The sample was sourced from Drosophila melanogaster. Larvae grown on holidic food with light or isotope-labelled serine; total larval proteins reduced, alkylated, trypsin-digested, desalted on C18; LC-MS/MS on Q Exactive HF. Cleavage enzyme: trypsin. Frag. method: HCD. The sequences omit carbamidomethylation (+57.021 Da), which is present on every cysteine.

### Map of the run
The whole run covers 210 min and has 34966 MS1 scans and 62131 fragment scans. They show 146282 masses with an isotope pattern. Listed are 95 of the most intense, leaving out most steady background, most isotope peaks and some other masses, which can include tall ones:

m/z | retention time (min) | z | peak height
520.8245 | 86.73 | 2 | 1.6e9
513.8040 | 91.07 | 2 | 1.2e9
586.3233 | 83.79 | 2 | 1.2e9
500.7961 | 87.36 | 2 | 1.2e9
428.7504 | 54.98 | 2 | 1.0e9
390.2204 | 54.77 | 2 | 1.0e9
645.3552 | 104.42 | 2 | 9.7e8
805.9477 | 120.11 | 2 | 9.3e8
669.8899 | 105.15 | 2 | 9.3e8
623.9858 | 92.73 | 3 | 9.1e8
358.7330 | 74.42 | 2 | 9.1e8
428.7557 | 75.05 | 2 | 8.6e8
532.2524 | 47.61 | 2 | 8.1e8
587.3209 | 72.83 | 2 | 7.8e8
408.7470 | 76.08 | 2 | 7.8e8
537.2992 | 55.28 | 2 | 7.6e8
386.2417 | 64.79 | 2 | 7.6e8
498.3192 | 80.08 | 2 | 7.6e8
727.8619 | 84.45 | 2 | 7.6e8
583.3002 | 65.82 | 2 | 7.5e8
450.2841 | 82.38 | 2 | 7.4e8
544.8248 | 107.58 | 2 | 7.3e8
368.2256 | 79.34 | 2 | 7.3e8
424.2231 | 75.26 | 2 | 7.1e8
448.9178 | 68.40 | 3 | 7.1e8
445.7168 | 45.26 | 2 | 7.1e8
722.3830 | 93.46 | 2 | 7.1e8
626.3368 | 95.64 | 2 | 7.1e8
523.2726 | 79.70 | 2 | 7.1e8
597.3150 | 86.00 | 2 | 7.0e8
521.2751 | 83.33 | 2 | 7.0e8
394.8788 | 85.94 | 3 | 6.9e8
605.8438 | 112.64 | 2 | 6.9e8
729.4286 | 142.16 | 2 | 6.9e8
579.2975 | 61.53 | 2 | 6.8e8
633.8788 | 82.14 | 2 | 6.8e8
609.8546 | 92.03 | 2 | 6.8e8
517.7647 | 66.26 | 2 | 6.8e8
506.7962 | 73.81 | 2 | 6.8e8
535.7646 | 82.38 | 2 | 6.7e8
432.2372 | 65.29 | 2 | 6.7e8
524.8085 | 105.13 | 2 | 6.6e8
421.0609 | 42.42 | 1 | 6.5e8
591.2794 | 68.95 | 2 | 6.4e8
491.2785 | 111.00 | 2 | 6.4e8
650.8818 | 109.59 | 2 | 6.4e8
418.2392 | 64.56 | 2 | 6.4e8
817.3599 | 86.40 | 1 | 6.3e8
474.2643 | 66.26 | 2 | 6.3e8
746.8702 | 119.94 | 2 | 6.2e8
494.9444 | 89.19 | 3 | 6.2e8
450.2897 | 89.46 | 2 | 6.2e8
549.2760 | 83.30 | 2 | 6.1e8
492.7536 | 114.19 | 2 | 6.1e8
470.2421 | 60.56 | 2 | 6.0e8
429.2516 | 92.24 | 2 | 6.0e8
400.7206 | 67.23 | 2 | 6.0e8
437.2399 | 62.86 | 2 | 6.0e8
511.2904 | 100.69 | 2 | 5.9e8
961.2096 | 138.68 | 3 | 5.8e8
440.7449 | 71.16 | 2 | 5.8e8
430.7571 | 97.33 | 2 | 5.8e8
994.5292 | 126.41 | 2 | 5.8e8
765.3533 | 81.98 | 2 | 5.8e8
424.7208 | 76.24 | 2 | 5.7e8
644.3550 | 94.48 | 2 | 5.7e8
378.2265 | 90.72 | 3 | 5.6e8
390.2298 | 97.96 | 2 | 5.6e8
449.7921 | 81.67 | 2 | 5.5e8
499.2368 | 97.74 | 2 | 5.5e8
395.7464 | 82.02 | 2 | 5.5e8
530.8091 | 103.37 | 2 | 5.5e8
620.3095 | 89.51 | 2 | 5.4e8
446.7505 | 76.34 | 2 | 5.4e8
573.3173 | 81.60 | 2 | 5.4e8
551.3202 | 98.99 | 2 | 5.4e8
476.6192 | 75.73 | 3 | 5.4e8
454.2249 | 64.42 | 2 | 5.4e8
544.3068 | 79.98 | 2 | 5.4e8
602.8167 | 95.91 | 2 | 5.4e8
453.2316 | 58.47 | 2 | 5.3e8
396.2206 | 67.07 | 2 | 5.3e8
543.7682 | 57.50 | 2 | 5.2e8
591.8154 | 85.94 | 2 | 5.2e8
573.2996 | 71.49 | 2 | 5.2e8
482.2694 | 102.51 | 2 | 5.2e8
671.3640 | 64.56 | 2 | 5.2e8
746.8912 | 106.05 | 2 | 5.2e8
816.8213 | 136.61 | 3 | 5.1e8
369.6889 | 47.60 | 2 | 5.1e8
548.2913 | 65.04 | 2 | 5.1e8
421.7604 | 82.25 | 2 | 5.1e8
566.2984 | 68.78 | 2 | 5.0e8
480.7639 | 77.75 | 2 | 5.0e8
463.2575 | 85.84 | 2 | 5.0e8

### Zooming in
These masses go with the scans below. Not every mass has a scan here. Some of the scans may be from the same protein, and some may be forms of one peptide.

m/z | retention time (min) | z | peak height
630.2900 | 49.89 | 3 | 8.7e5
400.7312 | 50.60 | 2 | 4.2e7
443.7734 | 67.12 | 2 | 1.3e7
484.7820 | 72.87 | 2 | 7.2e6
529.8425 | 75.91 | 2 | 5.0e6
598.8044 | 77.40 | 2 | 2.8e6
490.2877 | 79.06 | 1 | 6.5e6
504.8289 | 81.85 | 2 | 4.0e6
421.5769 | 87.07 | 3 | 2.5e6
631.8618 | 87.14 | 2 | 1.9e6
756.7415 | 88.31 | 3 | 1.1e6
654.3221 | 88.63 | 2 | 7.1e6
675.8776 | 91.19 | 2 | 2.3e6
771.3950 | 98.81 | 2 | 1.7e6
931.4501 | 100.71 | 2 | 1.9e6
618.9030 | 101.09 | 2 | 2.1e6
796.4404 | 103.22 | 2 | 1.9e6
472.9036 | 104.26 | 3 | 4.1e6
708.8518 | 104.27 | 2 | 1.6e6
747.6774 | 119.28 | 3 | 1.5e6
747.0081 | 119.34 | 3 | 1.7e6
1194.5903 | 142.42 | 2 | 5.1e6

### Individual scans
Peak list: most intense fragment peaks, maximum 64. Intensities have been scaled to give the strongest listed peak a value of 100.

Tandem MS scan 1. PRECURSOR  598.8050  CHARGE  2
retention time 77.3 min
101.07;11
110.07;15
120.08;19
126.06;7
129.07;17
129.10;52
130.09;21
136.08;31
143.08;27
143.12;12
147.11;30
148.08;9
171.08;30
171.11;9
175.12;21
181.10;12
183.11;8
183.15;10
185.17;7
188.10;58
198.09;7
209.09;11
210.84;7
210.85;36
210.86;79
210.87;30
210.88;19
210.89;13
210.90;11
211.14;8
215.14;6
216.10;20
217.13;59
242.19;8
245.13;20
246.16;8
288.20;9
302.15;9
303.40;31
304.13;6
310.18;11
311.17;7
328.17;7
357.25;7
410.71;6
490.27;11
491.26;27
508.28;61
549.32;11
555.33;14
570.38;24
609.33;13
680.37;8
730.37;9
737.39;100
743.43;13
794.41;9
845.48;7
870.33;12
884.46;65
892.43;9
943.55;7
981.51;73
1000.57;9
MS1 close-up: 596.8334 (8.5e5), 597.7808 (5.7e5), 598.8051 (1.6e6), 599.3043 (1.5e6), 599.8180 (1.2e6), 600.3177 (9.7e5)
Assignments: int. GA-CO at 101.07; Imm-F at 120.08; int. GA at 129.07; y(1)-H2O+ at 129.10; y(1)-NH3+ at 130.09; Imm-Y at 136.08; y(1)+ at 147.11; a(2)+ at 188.10; b(2)-H2O+ at 198.09; b(2)+ at 216.10; int. PF-CO at 217.13; int. PF at 245.13; int. PFG at 302.15; y(2)+ at 310.18; y(4)-H2O+ at 490.27; y(9)++ at 491.26; y(4)+ at 508.28; y(5)+ at 609.33; y(6)+ at 680.37; y(7)+ at 737.39; y(8)+ at 884.46; y(9)+ at 981.51
Hits:
#1 NTPFGATPTYK 99%
Source protein: Tudor and KH domain-containing protein homolog (papi, Q9VQ91)

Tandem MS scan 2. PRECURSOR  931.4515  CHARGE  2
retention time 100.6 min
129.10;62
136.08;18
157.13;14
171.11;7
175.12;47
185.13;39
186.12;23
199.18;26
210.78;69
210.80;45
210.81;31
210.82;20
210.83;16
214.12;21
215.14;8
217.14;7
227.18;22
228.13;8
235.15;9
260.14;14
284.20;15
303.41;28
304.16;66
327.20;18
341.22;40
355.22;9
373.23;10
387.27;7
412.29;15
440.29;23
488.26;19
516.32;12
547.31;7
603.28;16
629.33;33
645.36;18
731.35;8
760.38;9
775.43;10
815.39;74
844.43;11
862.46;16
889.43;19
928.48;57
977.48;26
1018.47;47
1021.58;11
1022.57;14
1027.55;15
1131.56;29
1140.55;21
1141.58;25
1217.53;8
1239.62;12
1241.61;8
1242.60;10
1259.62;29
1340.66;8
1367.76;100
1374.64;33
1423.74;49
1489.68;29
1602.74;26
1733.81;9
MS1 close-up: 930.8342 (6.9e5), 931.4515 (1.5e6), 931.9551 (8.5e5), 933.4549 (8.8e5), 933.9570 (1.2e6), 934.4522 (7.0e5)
Assignments: y(1)+ at 175.12; b(2)+ at 260.14; b(3)-H2O+ at 355.22; b(3)+ at 373.23; y(3)+ at 387.27; b(4)+ at 488.26; y(4)+ at 516.32; b(5)+ at 603.28; y(5)+ at 645.36; b(6)+ at 731.35; y(6)+ at 760.38; b(7)+ at 844.43; y(7)+ at 889.43; y(8)+ at 1018.47; y(9)+ at 1131.56; b(10)+ at 1217.53; y(10)-H2O+ at 1241.61; y(10)-NH3+ at 1242.60; y(10)+ at 1259.62; y(11)+ at 1374.64; y(12)+ at 1489.68; y(13)+ at 1602.74; y(14)+ at 1733.81
Hits:
#1 KMLDDQIEEDEELVR 99%
Source protein: Tudor and KH domain-containing protein homolog (papi, Q9VQ91)

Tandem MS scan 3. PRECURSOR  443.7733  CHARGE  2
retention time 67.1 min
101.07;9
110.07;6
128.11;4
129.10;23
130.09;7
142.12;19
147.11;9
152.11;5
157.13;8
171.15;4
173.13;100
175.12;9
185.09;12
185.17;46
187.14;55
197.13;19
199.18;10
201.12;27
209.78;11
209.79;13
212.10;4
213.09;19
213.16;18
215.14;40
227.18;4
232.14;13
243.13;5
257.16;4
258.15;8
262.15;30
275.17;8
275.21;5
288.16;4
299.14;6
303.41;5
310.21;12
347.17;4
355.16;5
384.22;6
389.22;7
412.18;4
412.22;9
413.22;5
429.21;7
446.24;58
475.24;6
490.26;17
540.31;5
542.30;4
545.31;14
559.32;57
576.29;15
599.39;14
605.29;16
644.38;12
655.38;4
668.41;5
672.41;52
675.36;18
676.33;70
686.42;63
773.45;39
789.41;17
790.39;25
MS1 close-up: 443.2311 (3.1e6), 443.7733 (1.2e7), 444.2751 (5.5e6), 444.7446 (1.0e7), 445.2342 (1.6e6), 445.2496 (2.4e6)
Assignments: Imm-Q at 101.07; y(1)-H2O+ at 129.10; y(1)-NH3+ at 130.09; y(1)+ at 147.11; a(2)+ at 187.14; b(2)-H2O+ at 197.13; b(2)+ at 215.14; y(2)-H2O+ at 257.16; y(2)-NH3+ at 258.15; y(2)+ at 275.17; b(3)-H2O+ at 310.21; y(3)+ at 389.22; int. IGNQ at 413.22; y(4)-NH3+ at 429.21; y(4)+ at 446.24; y(5)-NH3+ at 542.30; y(5)+ at 559.32; y(6)-NH3+ at 655.38; y(6)+ at 672.41; y(7)+ at 773.45
Hits:
#1 ITIIGNQK 99%
Source protein: Tudor and KH domain-containing protein homolog (papi, Q9VQ91)
Probably mixed in: VLADLDSR/2 at m/z 444.74, with y(1)+ at 175.12; b(2)+ at 213.16; y(2)+ at 262.15; y(4)+ at 490.26; y(5)+ at 605.29; y(6)+ at 676.33; y(7)+ at 789.41

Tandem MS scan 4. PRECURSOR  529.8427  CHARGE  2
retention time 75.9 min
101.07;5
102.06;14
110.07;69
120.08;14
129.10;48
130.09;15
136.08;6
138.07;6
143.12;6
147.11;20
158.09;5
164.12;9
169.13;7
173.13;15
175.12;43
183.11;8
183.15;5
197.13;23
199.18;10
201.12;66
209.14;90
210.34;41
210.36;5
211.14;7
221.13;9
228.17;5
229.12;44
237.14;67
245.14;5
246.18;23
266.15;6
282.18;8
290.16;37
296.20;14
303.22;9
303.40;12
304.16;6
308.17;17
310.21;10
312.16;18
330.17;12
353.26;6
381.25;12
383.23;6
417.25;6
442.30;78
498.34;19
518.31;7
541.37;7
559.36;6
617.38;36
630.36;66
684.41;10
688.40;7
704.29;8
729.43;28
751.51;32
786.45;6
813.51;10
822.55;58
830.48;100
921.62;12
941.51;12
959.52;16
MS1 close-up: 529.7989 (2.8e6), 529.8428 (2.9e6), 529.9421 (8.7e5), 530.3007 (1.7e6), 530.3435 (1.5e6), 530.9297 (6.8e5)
Assignments: Imm-H at 110.07; y(1)-H2O+ at 129.10; y(1)-NH3+ at 130.09; y(1)+ at 147.11; int. VP-CO at 169.13; int. PI-CO at 183.15; int. VP at 197.13; a(2)+ at 209.14; int. PI at 211.14; y(2)-H2O+ at 228.17; b(2)+ at 237.14; y(2)+ at 246.18; int. API at 282.18; b(3)-H2O+ at 290.16; int. VPV at 296.20; b(3)+ at 308.17; int. PIV at 310.21; int. VAPI at 381.25; y(4)+ at 442.30; b(5)+ at 518.31; y(5)+ at 541.37; b(6)+ at 617.38; y(7)+ at 751.51; y(8)+ at 822.55; y(9)+ at 921.62
Hits:
#1 HVAPIVPVVK 99%
Source protein: MIP30038p (Dmel\CG13040, Q9VV32)
Probably mixed in: VETVVNIER/2 at m/z 529.80, with y(1)+ at 175.12; b(2)+ at 229.12; y(2)+ at 304.16; b(3)+ at 330.17; y(3)+ at 417.25; y(5)+ at 630.36; y(6)+ at 729.43; y(7)+ at 830.48; y(8)+ at 959.52

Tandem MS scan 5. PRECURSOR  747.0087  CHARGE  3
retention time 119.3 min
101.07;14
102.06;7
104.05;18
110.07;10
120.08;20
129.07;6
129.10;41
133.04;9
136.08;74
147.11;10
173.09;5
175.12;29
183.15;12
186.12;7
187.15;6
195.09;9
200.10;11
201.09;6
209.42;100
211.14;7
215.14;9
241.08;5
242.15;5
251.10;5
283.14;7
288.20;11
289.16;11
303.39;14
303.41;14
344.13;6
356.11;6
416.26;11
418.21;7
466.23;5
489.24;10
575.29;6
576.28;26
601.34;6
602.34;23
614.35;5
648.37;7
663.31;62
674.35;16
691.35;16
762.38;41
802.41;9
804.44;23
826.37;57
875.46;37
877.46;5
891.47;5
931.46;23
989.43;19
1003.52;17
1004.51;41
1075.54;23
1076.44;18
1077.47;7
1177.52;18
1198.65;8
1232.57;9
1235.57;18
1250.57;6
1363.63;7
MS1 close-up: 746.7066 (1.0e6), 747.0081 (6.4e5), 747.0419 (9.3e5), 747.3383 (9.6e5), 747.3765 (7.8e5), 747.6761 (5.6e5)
Assignments: Imm-Q at 101.07; Imm-E at 102.06; Imm-M at 104.05; Imm-Y at 136.08; y(1)+ at 175.12; y(2)+ at 289.16; y(3)+ at 418.21; b(8)++ at 466.23; y(4)+ at 489.24; b(5)+ at 575.29; y(5)+ at 576.28; y(6)+ at 663.31; b(6)+ at 674.35; b(7)+ at 802.41; y(7)+ at 826.37; b(8)+ at 931.46; y(8)+ at 989.43; y(10)+ at 1177.52; b(11)-H2O+ at 1232.57; b(11)+ at 1250.57
Hits:
#1 KLDSMVQEMTSYYSSAENR 99%
Source protein: Tudor and KH domain-containing protein homolog (papi, Q9VQ91)
Probably mixed in: GHPLGATGLAQCAELCWQLR/3 at m/z 746.71, with b(2)+ at 195.09; y(2)+ at 288.20; y(3)+ at 416.26; y(4)+ at 602.34; b(8)+ at 691.35; y(5)+ at 762.38; b(9)+ at 804.44; y(6)+ at 875.46; y(7)+ at 1004.51; y(8)+ at 1075.54; y(9)+ at 1235.57; y(10)+ at 1363.63

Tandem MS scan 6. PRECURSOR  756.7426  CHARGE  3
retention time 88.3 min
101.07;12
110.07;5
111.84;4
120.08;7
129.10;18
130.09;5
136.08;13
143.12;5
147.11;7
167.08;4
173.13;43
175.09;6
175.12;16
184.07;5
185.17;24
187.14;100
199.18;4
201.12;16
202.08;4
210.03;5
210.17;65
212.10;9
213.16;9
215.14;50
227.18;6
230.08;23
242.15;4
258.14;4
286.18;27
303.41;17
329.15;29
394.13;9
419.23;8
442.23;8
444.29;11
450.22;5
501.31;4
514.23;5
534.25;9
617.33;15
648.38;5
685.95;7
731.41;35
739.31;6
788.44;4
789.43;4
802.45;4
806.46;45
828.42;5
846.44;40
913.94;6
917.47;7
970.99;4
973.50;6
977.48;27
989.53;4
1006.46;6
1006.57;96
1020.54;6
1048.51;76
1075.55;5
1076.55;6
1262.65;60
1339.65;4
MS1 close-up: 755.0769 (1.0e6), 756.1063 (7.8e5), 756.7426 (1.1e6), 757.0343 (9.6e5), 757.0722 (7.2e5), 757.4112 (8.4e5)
Assignments: nothing assigned
Hits: not identified

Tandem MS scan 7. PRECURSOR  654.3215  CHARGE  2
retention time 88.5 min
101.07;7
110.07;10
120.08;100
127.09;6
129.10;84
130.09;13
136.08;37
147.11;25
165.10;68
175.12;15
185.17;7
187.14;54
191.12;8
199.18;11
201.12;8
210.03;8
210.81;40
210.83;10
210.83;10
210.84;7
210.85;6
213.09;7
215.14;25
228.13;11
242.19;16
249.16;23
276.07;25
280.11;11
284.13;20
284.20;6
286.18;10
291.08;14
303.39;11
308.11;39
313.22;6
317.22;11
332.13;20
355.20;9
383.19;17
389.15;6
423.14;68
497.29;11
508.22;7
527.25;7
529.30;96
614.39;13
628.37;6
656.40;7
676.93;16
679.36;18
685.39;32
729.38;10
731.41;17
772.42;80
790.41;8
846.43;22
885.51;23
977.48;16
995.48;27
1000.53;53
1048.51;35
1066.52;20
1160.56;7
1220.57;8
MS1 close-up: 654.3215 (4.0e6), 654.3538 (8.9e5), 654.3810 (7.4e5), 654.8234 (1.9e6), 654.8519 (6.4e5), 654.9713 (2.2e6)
Assignments: Imm-F at 120.08; y(1)-H2O+ at 129.10; y(1)-NH3+ at 130.09; y(1)+ at 147.11; a(2)+ at 280.11; int. PDA at 284.13; b(2)+ at 308.11; y(3)+ at 317.22; int. VPDA at 383.19; int. CDI at 389.15; b(3)+ at 423.14; y(5)+ at 529.30; y(6)+ at 628.37; y(7)+ at 685.39; y(8)+ at 772.42; y(9)+ at 885.51; y(10)+ at 1000.53; y(11)+ at 1160.56
Hits:
#1 FCDISGVPDAVK 99%
Source protein: Tudor and KH domain-containing protein homolog (papi, Q9VQ91)

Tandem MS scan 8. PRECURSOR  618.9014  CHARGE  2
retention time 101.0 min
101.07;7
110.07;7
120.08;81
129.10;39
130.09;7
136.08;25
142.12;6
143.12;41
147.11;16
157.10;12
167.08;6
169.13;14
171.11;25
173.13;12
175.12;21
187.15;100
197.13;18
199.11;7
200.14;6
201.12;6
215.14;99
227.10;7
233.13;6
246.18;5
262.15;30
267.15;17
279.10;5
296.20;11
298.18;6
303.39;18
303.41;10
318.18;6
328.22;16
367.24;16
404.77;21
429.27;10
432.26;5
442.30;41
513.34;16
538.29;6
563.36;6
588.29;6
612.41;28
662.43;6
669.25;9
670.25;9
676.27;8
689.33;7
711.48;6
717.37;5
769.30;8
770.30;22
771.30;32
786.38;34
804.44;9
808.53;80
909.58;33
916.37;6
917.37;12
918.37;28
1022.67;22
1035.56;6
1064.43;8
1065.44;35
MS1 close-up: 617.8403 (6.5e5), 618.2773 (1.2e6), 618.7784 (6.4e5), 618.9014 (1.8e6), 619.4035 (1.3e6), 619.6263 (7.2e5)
Assignments: y(1)-H2O+ at 129.10; y(1)-NH3+ at 130.09; int. VA-CO at 143.12; y(1)+ at 147.11; int. VA at 171.11; a(2)+ at 187.15; b(2)-H2O+ at 197.13; int. TP at 199.11; b(2)+ at 215.14; y(2)+ at 246.18; int. PVV at 296.20; int. TPV at 298.18; b(3)+ at 328.22; int. PVVA at 367.24; y(8)++ at 404.77; b(4)+ at 429.27; y(4)+ at 442.30; y(5)+ at 513.34; int. PVVAPV at 563.36; y(6)+ at 612.41; y(7)+ at 711.48; y(8)+ at 808.53; y(9)+ at 909.58; y(10)+ at 1022.67
Hits:
#1 TIITPVVAPVVK 99%
Source protein: MIP30038p (Dmel\CG13040, Q9VV32)

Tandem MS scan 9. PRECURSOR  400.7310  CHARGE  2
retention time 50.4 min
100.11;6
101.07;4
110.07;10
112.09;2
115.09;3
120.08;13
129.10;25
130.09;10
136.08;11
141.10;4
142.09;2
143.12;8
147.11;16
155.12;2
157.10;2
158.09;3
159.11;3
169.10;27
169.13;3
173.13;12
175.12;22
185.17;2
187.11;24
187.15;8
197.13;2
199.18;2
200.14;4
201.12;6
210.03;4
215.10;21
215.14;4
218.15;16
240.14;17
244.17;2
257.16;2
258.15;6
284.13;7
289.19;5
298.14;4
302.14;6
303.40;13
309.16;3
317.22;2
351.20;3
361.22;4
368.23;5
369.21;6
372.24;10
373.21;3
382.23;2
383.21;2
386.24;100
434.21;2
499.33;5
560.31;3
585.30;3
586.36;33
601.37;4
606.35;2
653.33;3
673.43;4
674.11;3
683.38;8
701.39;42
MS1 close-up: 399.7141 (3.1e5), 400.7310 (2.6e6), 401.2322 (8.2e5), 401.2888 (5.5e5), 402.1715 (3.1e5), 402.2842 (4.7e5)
Assignments: y(1)-H2O+ at 129.10; y(1)-NH3+ at 130.09; int. PA-CO at 141.10; y(1)+ at 147.11; int. PA at 169.10; a(2)+ at 187.11; y(2)-H2O+ at 200.14; y(2)-NH3+ at 201.12; b(2)+ at 215.10; y(2)+ at 218.15; int. PAA at 240.14; b(3)-H2O+ at 284.13; y(3)+ at 289.19; b(3)+ at 302.14; y(4)-H2O+ at 368.23; y(4)-NH3+ at 369.21; y(4)+ at 386.24; y(5)+ at 499.33; y(6)+ at 586.36; y(7)-H2O+ at 683.38; y(7)+ at 701.39
Hits:
#1 VDSIPAAK 99%
Source protein: Large ribosomal subunit protein eL20 (RpL18A, P41093)

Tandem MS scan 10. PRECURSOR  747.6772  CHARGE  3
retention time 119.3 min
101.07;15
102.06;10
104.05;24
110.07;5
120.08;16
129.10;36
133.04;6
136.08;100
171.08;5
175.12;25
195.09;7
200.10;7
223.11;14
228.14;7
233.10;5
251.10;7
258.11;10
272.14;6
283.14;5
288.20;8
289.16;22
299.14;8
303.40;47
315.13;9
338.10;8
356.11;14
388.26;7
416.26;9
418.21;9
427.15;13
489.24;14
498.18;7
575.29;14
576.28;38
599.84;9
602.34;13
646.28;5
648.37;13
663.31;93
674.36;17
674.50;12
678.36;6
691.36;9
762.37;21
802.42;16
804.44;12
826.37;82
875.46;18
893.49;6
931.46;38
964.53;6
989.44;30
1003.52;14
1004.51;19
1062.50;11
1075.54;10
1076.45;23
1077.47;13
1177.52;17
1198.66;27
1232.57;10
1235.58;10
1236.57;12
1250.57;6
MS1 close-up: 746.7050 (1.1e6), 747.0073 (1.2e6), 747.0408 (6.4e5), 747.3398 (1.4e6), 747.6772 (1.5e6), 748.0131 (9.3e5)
Assignments: Imm-Q at 101.07; Imm-E at 102.06; Imm-M at 104.05; Imm-Y at 136.08; y(1)+ at 175.12; int. SY-CO at 223.11; int. VQ at 228.14; int. MT at 233.10; int. SY at 251.10; int. QE at 258.11; y(2)-NH3+ at 272.14; y(2)+ at 289.16; int. AEN at 315.13; y(3)+ at 418.21; y(4)+ at 489.24; b(5)+ at 575.29; y(5)+ at 576.28; y(6)-NH3+ at 646.28; y(6)+ at 663.31; b(6)+ at 674.36; b(7)+ at 802.42; y(7)+ at 826.37; b(8)+ at 931.46; y(8)+ at 989.44; b(9)+ at 1062.50; y(10)+ at 1177.52; b(11)-H2O+ at 1232.57; b(11)+ at 1250.57
Hits:
#1 KLDSMVQEMTSYYSSAENR with an M+2 precursor 99%
Source protein: Tudor and KH domain-containing protein homolog (papi, Q9VQ91)

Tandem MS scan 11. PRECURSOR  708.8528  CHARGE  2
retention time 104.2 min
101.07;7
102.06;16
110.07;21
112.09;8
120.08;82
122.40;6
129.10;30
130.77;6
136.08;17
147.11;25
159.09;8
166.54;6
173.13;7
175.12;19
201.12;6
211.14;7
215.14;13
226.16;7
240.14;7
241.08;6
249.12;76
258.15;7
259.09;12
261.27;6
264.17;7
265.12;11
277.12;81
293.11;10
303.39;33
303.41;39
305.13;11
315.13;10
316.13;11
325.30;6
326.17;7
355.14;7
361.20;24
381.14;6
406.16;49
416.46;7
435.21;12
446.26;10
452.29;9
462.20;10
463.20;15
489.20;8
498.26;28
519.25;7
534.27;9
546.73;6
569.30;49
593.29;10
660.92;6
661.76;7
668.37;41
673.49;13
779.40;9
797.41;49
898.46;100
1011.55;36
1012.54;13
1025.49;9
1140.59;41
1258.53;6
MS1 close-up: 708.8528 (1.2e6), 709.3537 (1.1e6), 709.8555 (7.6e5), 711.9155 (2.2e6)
Assignments: Imm-E at 102.06; Imm-H at 110.07; Imm-R-NH3 at 112.09; Imm-F at 120.08; Imm-W at 159.09; y(1)+ at 175.12; int. LT at 215.14; int. EE-H2O at 241.08; a(2)+ at 249.12; int. EE at 259.09; b(2)+ at 277.12; y(5)-NH3++ at 326.17; y(2)+ at 361.20; b(3)+ at 406.16; y(3)+ at 498.26; b(4)+ at 519.25; y(4)+ at 569.30; y(5)+ at 668.37; y(6)-H2O+ at 779.40; y(6)+ at 797.41; y(7)+ at 898.46; y(8)+ at 1011.55; y(9)+ at 1140.59
Hits:
#1 FEELTEVAHWR 99%
Source protein: Tudor and KH domain-containing protein homolog (papi, Q9VQ91)

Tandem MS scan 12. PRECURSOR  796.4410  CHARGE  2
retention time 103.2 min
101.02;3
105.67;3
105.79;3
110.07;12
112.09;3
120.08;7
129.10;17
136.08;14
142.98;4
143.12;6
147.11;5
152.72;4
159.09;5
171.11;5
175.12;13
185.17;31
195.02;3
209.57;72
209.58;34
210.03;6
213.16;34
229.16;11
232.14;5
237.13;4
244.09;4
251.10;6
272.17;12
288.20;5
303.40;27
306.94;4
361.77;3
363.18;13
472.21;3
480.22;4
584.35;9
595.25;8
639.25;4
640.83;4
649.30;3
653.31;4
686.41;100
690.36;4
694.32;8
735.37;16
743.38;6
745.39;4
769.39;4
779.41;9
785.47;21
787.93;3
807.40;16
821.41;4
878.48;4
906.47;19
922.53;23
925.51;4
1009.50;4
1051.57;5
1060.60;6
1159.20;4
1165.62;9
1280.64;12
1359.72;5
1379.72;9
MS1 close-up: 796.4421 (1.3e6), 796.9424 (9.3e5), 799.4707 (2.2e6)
Assignments: Imm-H at 110.07; Imm-R-NH3 at 112.09; y(1)+ at 175.12; a(2)+ at 185.17; b(2)+ at 213.16; y(2)+ at 232.14; int. HV at 237.13; int. NE at 244.09; y(3)+ at 363.18; int. NEHV at 480.22; y(11)++ at 640.83; b(6)-NH3+ at 653.31; y(6)+ at 686.41; y(12)++ at 690.36; a(7)+ at 779.41; y(7)+ at 785.47; parent-NH3++ at 787.93; b(7)+ at 807.40; a(8)+ at 878.48; b(8)+ at 906.47; y(8)+ at 922.53; y(9)+ at 1051.57; y(10)+ at 1165.62; y(11)+ at 1280.64; y(12)+ at 1379.72
Hits:
#1 IVVDNEHVPLIMGR 99%
Source protein: Tudor and KH domain-containing protein homolog (papi, Q9VQ91)

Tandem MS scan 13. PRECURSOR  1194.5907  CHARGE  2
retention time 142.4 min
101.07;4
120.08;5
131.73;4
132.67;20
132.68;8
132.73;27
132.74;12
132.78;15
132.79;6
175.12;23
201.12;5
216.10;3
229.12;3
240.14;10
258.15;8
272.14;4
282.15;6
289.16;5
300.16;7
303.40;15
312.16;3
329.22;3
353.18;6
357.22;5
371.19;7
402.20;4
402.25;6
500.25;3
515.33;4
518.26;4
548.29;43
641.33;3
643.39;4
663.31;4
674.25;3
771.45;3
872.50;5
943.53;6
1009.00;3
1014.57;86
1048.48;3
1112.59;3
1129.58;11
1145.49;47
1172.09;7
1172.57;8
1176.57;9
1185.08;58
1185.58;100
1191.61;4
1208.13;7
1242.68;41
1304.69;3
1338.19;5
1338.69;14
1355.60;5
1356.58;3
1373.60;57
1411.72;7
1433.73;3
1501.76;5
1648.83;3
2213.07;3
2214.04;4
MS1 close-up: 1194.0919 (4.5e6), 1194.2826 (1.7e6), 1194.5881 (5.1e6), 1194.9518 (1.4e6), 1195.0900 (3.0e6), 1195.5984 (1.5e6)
Assignments: nothing assigned
Hits: no peptide assigned

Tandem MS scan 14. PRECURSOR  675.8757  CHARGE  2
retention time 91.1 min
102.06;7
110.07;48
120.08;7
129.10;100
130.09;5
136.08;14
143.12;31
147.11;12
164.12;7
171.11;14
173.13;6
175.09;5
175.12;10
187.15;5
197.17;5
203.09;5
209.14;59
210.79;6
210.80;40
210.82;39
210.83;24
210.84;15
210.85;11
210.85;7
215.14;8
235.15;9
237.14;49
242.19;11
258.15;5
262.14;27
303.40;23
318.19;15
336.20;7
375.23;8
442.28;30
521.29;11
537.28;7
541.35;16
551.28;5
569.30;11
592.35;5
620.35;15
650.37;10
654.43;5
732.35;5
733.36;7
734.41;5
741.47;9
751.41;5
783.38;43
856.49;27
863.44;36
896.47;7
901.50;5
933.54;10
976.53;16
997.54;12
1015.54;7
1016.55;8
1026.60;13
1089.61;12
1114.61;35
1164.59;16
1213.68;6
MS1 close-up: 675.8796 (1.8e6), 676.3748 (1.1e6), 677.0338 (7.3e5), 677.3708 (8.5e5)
Assignments: Imm-E at 102.06; Imm-H at 110.07; a(2)+ at 209.14; b(2)+ at 237.14; y(2)+ at 262.14; b(3)-H2O+ at 318.19; b(3)+ at 336.20; y(3)+ at 375.23; b(5)+ at 521.29; b(6)+ at 620.35; b(8)+ at 863.44; y(8)+ at 901.50; b(9)+ at 976.53; y(9)-H2O+ at 997.54; y(9)+ at 1015.54; y(9)+ 13C at 1016.55; b(10)+ at 1089.61; y(10)+ at 1114.61; y(11)+ at 1213.68
Hits:
#1 HVVNAVNEILKD 99%
Source protein: transketolase (Tkt, Q9VHN7)

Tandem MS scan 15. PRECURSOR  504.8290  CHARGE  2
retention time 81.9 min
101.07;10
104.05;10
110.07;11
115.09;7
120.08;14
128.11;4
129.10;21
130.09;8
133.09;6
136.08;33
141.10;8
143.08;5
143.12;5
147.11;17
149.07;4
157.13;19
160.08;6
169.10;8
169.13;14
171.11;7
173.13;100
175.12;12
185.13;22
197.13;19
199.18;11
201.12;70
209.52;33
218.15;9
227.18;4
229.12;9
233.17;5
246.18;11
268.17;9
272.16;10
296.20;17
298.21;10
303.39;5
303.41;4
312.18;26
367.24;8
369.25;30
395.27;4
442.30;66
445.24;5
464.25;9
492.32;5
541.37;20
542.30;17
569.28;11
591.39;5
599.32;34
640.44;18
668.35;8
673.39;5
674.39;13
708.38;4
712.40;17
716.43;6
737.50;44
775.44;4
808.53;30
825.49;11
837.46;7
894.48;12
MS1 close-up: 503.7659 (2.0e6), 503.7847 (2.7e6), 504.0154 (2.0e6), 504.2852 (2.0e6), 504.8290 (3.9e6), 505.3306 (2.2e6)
Assignments: y(1)-H2O+ at 129.10; y(1)-NH3+ at 130.09; int. AP-CO at 141.10; int. VA-CO at 143.12; y(1)+ at 147.11; int. AP at 169.10; int. PV-CO at 169.13; int. VA at 171.11; a(2)+ at 173.13; int. PV at 197.13; b(2)+ at 201.12; y(2)+ at 246.18; int. VAP at 268.17; b(3)+ at 272.16; int. PVV at 296.20; int. VAPV at 367.24; y(7)++ at 369.25; int. VVPV at 395.27; y(4)+ at 442.30; int. PVVPV at 492.32; y(5)+ at 541.37; int. PVVPVV at 591.39; y(6)+ at 640.44; y(7)+ at 737.50; y(8)+ at 808.53
Hits:
#1 TVAPVVPVVK 99%
Source protein: MIP30038p (Dmel\CG13040, Q9VV32)

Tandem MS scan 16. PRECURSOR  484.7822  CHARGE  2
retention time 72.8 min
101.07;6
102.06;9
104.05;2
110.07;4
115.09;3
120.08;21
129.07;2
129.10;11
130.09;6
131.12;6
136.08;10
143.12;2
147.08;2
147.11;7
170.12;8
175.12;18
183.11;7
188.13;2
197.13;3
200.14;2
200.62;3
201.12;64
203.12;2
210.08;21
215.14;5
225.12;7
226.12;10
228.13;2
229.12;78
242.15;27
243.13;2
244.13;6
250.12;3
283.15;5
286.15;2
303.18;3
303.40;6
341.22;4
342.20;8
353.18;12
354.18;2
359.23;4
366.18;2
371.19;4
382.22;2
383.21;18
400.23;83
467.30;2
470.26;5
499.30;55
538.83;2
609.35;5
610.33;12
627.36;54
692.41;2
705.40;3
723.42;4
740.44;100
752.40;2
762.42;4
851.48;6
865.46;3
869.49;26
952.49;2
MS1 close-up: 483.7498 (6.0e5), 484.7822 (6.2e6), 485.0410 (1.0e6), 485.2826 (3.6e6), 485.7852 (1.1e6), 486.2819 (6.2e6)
Assignments: Imm-Q at 101.07; Imm-E at 102.06; y(1)+ at 175.12; int. VP at 197.13; int. QV-CO at 200.14; a(2)+ at 201.12; int. EL-CO at 215.14; int. EL-H2O at 225.12; int. PQ at 226.12; int. QV at 228.13; b(2)+ at 229.12; int. LQ at 242.15; int. EL at 243.13; y(2)-NH3+ at 286.15; y(2)+ at 303.18; int. LQV at 341.22; b(3)+ at 342.20; int. ELQ-H2O at 353.18; int. ELQ at 371.19; y(3)-H2O+ at 382.22; y(3)-NH3+ at 383.21; y(3)+ at 400.23; b(4)+ at 470.26; y(4)+ at 499.30; y(5)-NH3+ at 610.33; y(5)+ at 627.36; y(6)-NH3+ at 723.42; y(6)+ at 740.44; y(7)-H2O+ at 851.48; y(7)+ at 869.49
Hits:
#1 VELQVPQR 99%
Source protein: Tudor and KH domain-containing protein homolog (papi, Q9VQ91)

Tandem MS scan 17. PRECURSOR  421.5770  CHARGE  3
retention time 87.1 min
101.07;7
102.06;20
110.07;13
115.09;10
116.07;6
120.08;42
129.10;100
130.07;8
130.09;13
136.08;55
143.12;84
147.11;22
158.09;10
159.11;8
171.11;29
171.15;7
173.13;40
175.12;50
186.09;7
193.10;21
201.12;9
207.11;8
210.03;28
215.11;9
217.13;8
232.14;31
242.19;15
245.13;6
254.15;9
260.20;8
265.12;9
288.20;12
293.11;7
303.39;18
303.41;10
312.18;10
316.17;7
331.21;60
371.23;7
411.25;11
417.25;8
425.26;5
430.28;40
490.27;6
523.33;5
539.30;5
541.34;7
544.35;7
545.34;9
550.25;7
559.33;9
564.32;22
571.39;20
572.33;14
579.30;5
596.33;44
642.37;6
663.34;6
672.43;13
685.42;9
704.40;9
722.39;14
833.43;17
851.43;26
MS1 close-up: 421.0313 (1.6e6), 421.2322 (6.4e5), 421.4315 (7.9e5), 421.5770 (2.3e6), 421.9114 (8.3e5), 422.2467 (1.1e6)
Assignments: Imm-E at 102.06; Imm-Y at 136.08; a(2)+ at 143.12; y(1)-NH3+ at 158.09; b(2)+ at 171.11; y(1)+ at 175.12; y(2)-NH3+ at 215.11; y(2)+ at 232.14; int. LK at 242.19; int. EY-CO at 265.12; int. EY at 293.11; y(3)+ at 331.21; int. LKE at 371.23; y(4)+ at 430.28; y(8)++ at 490.27; b(5)-H2O+ at 523.33; b(5)+ at 541.34; int. KEYE at 550.25; y(5)+ at 559.33; b(6)+ at 704.40; y(6)+ at 722.39; y(7)+ at 851.43
Hits:
#1 GLLKEYEVVGR 99%
Source protein: Large ribosomal subunit protein eL20 (RpL18A, P41093)

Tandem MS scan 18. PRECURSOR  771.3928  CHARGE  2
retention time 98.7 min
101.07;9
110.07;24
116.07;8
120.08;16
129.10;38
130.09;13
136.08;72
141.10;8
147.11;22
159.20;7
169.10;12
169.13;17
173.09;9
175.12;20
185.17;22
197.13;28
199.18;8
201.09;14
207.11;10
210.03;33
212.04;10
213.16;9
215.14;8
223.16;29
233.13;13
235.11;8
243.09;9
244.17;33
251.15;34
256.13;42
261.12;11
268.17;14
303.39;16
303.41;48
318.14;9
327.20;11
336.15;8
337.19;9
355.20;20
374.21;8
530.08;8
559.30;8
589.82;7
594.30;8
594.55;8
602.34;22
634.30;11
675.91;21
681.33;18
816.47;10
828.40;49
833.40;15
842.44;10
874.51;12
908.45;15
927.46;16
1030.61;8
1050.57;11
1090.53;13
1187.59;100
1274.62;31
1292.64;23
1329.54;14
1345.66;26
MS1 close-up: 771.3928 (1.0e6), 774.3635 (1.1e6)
Assignments: Imm-Q at 101.07; Imm-F at 120.08; Imm-Y at 136.08; a(2)+ at 169.13; y(1)+ at 175.12; b(2)+ at 197.13; int. PAS at 256.13; b(3)+ at 268.17; a(4)+ at 327.20; b(4)-H2O+ at 337.19; b(4)+ at 355.20; y(5)+ at 594.30; y(6)+ at 681.33; y(7)+ at 828.40; y(8)+ at 927.46; y(9)+ at 1090.53; y(10)+ at 1187.59; y(11)+ at 1274.62; b(12)-H2O+ at 1292.64; y(12)+ at 1345.66
Hits:
#1 VPASPYVFSYQAGR 99%
Source protein: Cuticular protein 57A, isoform A (Cpr57A, Q7K5J8)

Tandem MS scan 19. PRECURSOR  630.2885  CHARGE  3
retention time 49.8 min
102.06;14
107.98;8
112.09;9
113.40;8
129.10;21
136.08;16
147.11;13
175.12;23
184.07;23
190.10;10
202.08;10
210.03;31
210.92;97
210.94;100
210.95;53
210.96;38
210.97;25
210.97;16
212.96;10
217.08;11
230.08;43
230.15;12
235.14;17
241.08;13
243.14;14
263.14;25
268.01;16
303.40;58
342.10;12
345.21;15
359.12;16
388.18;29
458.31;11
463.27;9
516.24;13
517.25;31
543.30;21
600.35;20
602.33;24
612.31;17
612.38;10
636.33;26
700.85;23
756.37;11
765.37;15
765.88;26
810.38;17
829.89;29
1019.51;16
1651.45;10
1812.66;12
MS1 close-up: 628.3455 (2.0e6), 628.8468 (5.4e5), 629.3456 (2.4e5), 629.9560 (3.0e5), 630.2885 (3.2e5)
Assignments: Imm-E at 102.06; Imm-R-NH3 at 112.09; y(1)+ at 175.12; a(2)+ at 202.08; b(2)+ at 230.08; b(3)-NH3+ at 342.10; b(3)+ at 359.12; y(11)++ at 543.30; y(6)+ at 600.35; y(13)++ at 636.33; y(14)++ at 700.85; y(15)-H2O++ at 756.37; y(15)++ at 765.37; y(15)++ 13C at 765.88; y(16)++ at 829.89
Hits:
#1 NDEEEADSGGQRPASGIR with an M+1 precursor 90%
Source protein: Tudor and KH domain-containing protein homolog (papi, Q9VQ91)

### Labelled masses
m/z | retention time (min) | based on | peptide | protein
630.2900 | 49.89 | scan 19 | NDEEEADSGGQRPASGIR with an M+1 precursor | papi
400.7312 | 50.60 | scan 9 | VDSIPAAK | RpL18A
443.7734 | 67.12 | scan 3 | ITIIGNQK | papi
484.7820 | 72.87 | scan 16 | VELQVPQR | papi
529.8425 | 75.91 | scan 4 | HVAPIVPVVK | MIP30038p (Q9VV32)
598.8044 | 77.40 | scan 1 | NTPFGATPTYK | papi
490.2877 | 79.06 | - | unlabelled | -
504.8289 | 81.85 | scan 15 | TVAPVVPVVK | MIP30038p (Q9VV32)
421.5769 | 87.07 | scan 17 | GLLKEYEVVGR | RpL18A
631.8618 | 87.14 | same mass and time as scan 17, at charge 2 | GLLKEYEVVGR | RpL18A
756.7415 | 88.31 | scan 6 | unlabelled | -
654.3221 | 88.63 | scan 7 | FCDISGVPDAVK | papi
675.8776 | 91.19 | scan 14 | HVVNAVNEILKD | Tkt
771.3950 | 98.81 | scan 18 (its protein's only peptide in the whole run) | VPASPYVFSYQAGR | Cpr57A (rests on one peptide)
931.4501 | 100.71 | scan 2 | KMLDDQIEEDEELVR | papi
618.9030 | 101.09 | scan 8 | TIITPVVAPVVK | MIP30038p (Q9VV32)
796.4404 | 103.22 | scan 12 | IVVDNEHVPLIMGR | papi
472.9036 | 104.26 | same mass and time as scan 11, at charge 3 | FEELTEVAHWR | papi
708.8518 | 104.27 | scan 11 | FEELTEVAHWR | papi
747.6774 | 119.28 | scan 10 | KLDSMVQEMTSYYSSAENR with an M+2 precursor | papi
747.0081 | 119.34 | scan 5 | KLDSMVQEMTSYYSSAENR | papi
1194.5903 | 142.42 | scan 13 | unlabelled | -

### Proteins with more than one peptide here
- Scans 1, 2, 3, 5, 7, 10, 11, 12, 16 and 19: 9 peptides of Tudor and KH domain-containing protein homolog (papi, Q9VQ91). These scans cover residues 4-14, 37-54, 70-83, 110-121, 139-146, 183-190, 197-211, 285-303 and 406-416 of its 576 residues.
- Scans 4, 8 and 15: 3 peptides of MIP30038p (Dmel\CG13040, Q9VV32). These scans cover residues 76-95 and 159-170 of its 185 residues.
- Scans 9 and 17: 2 peptides of Large ribosomal subunit protein eL20 (RpL18A, P41093). These scans cover residues 5-15 and 129-136 of its 177 residues.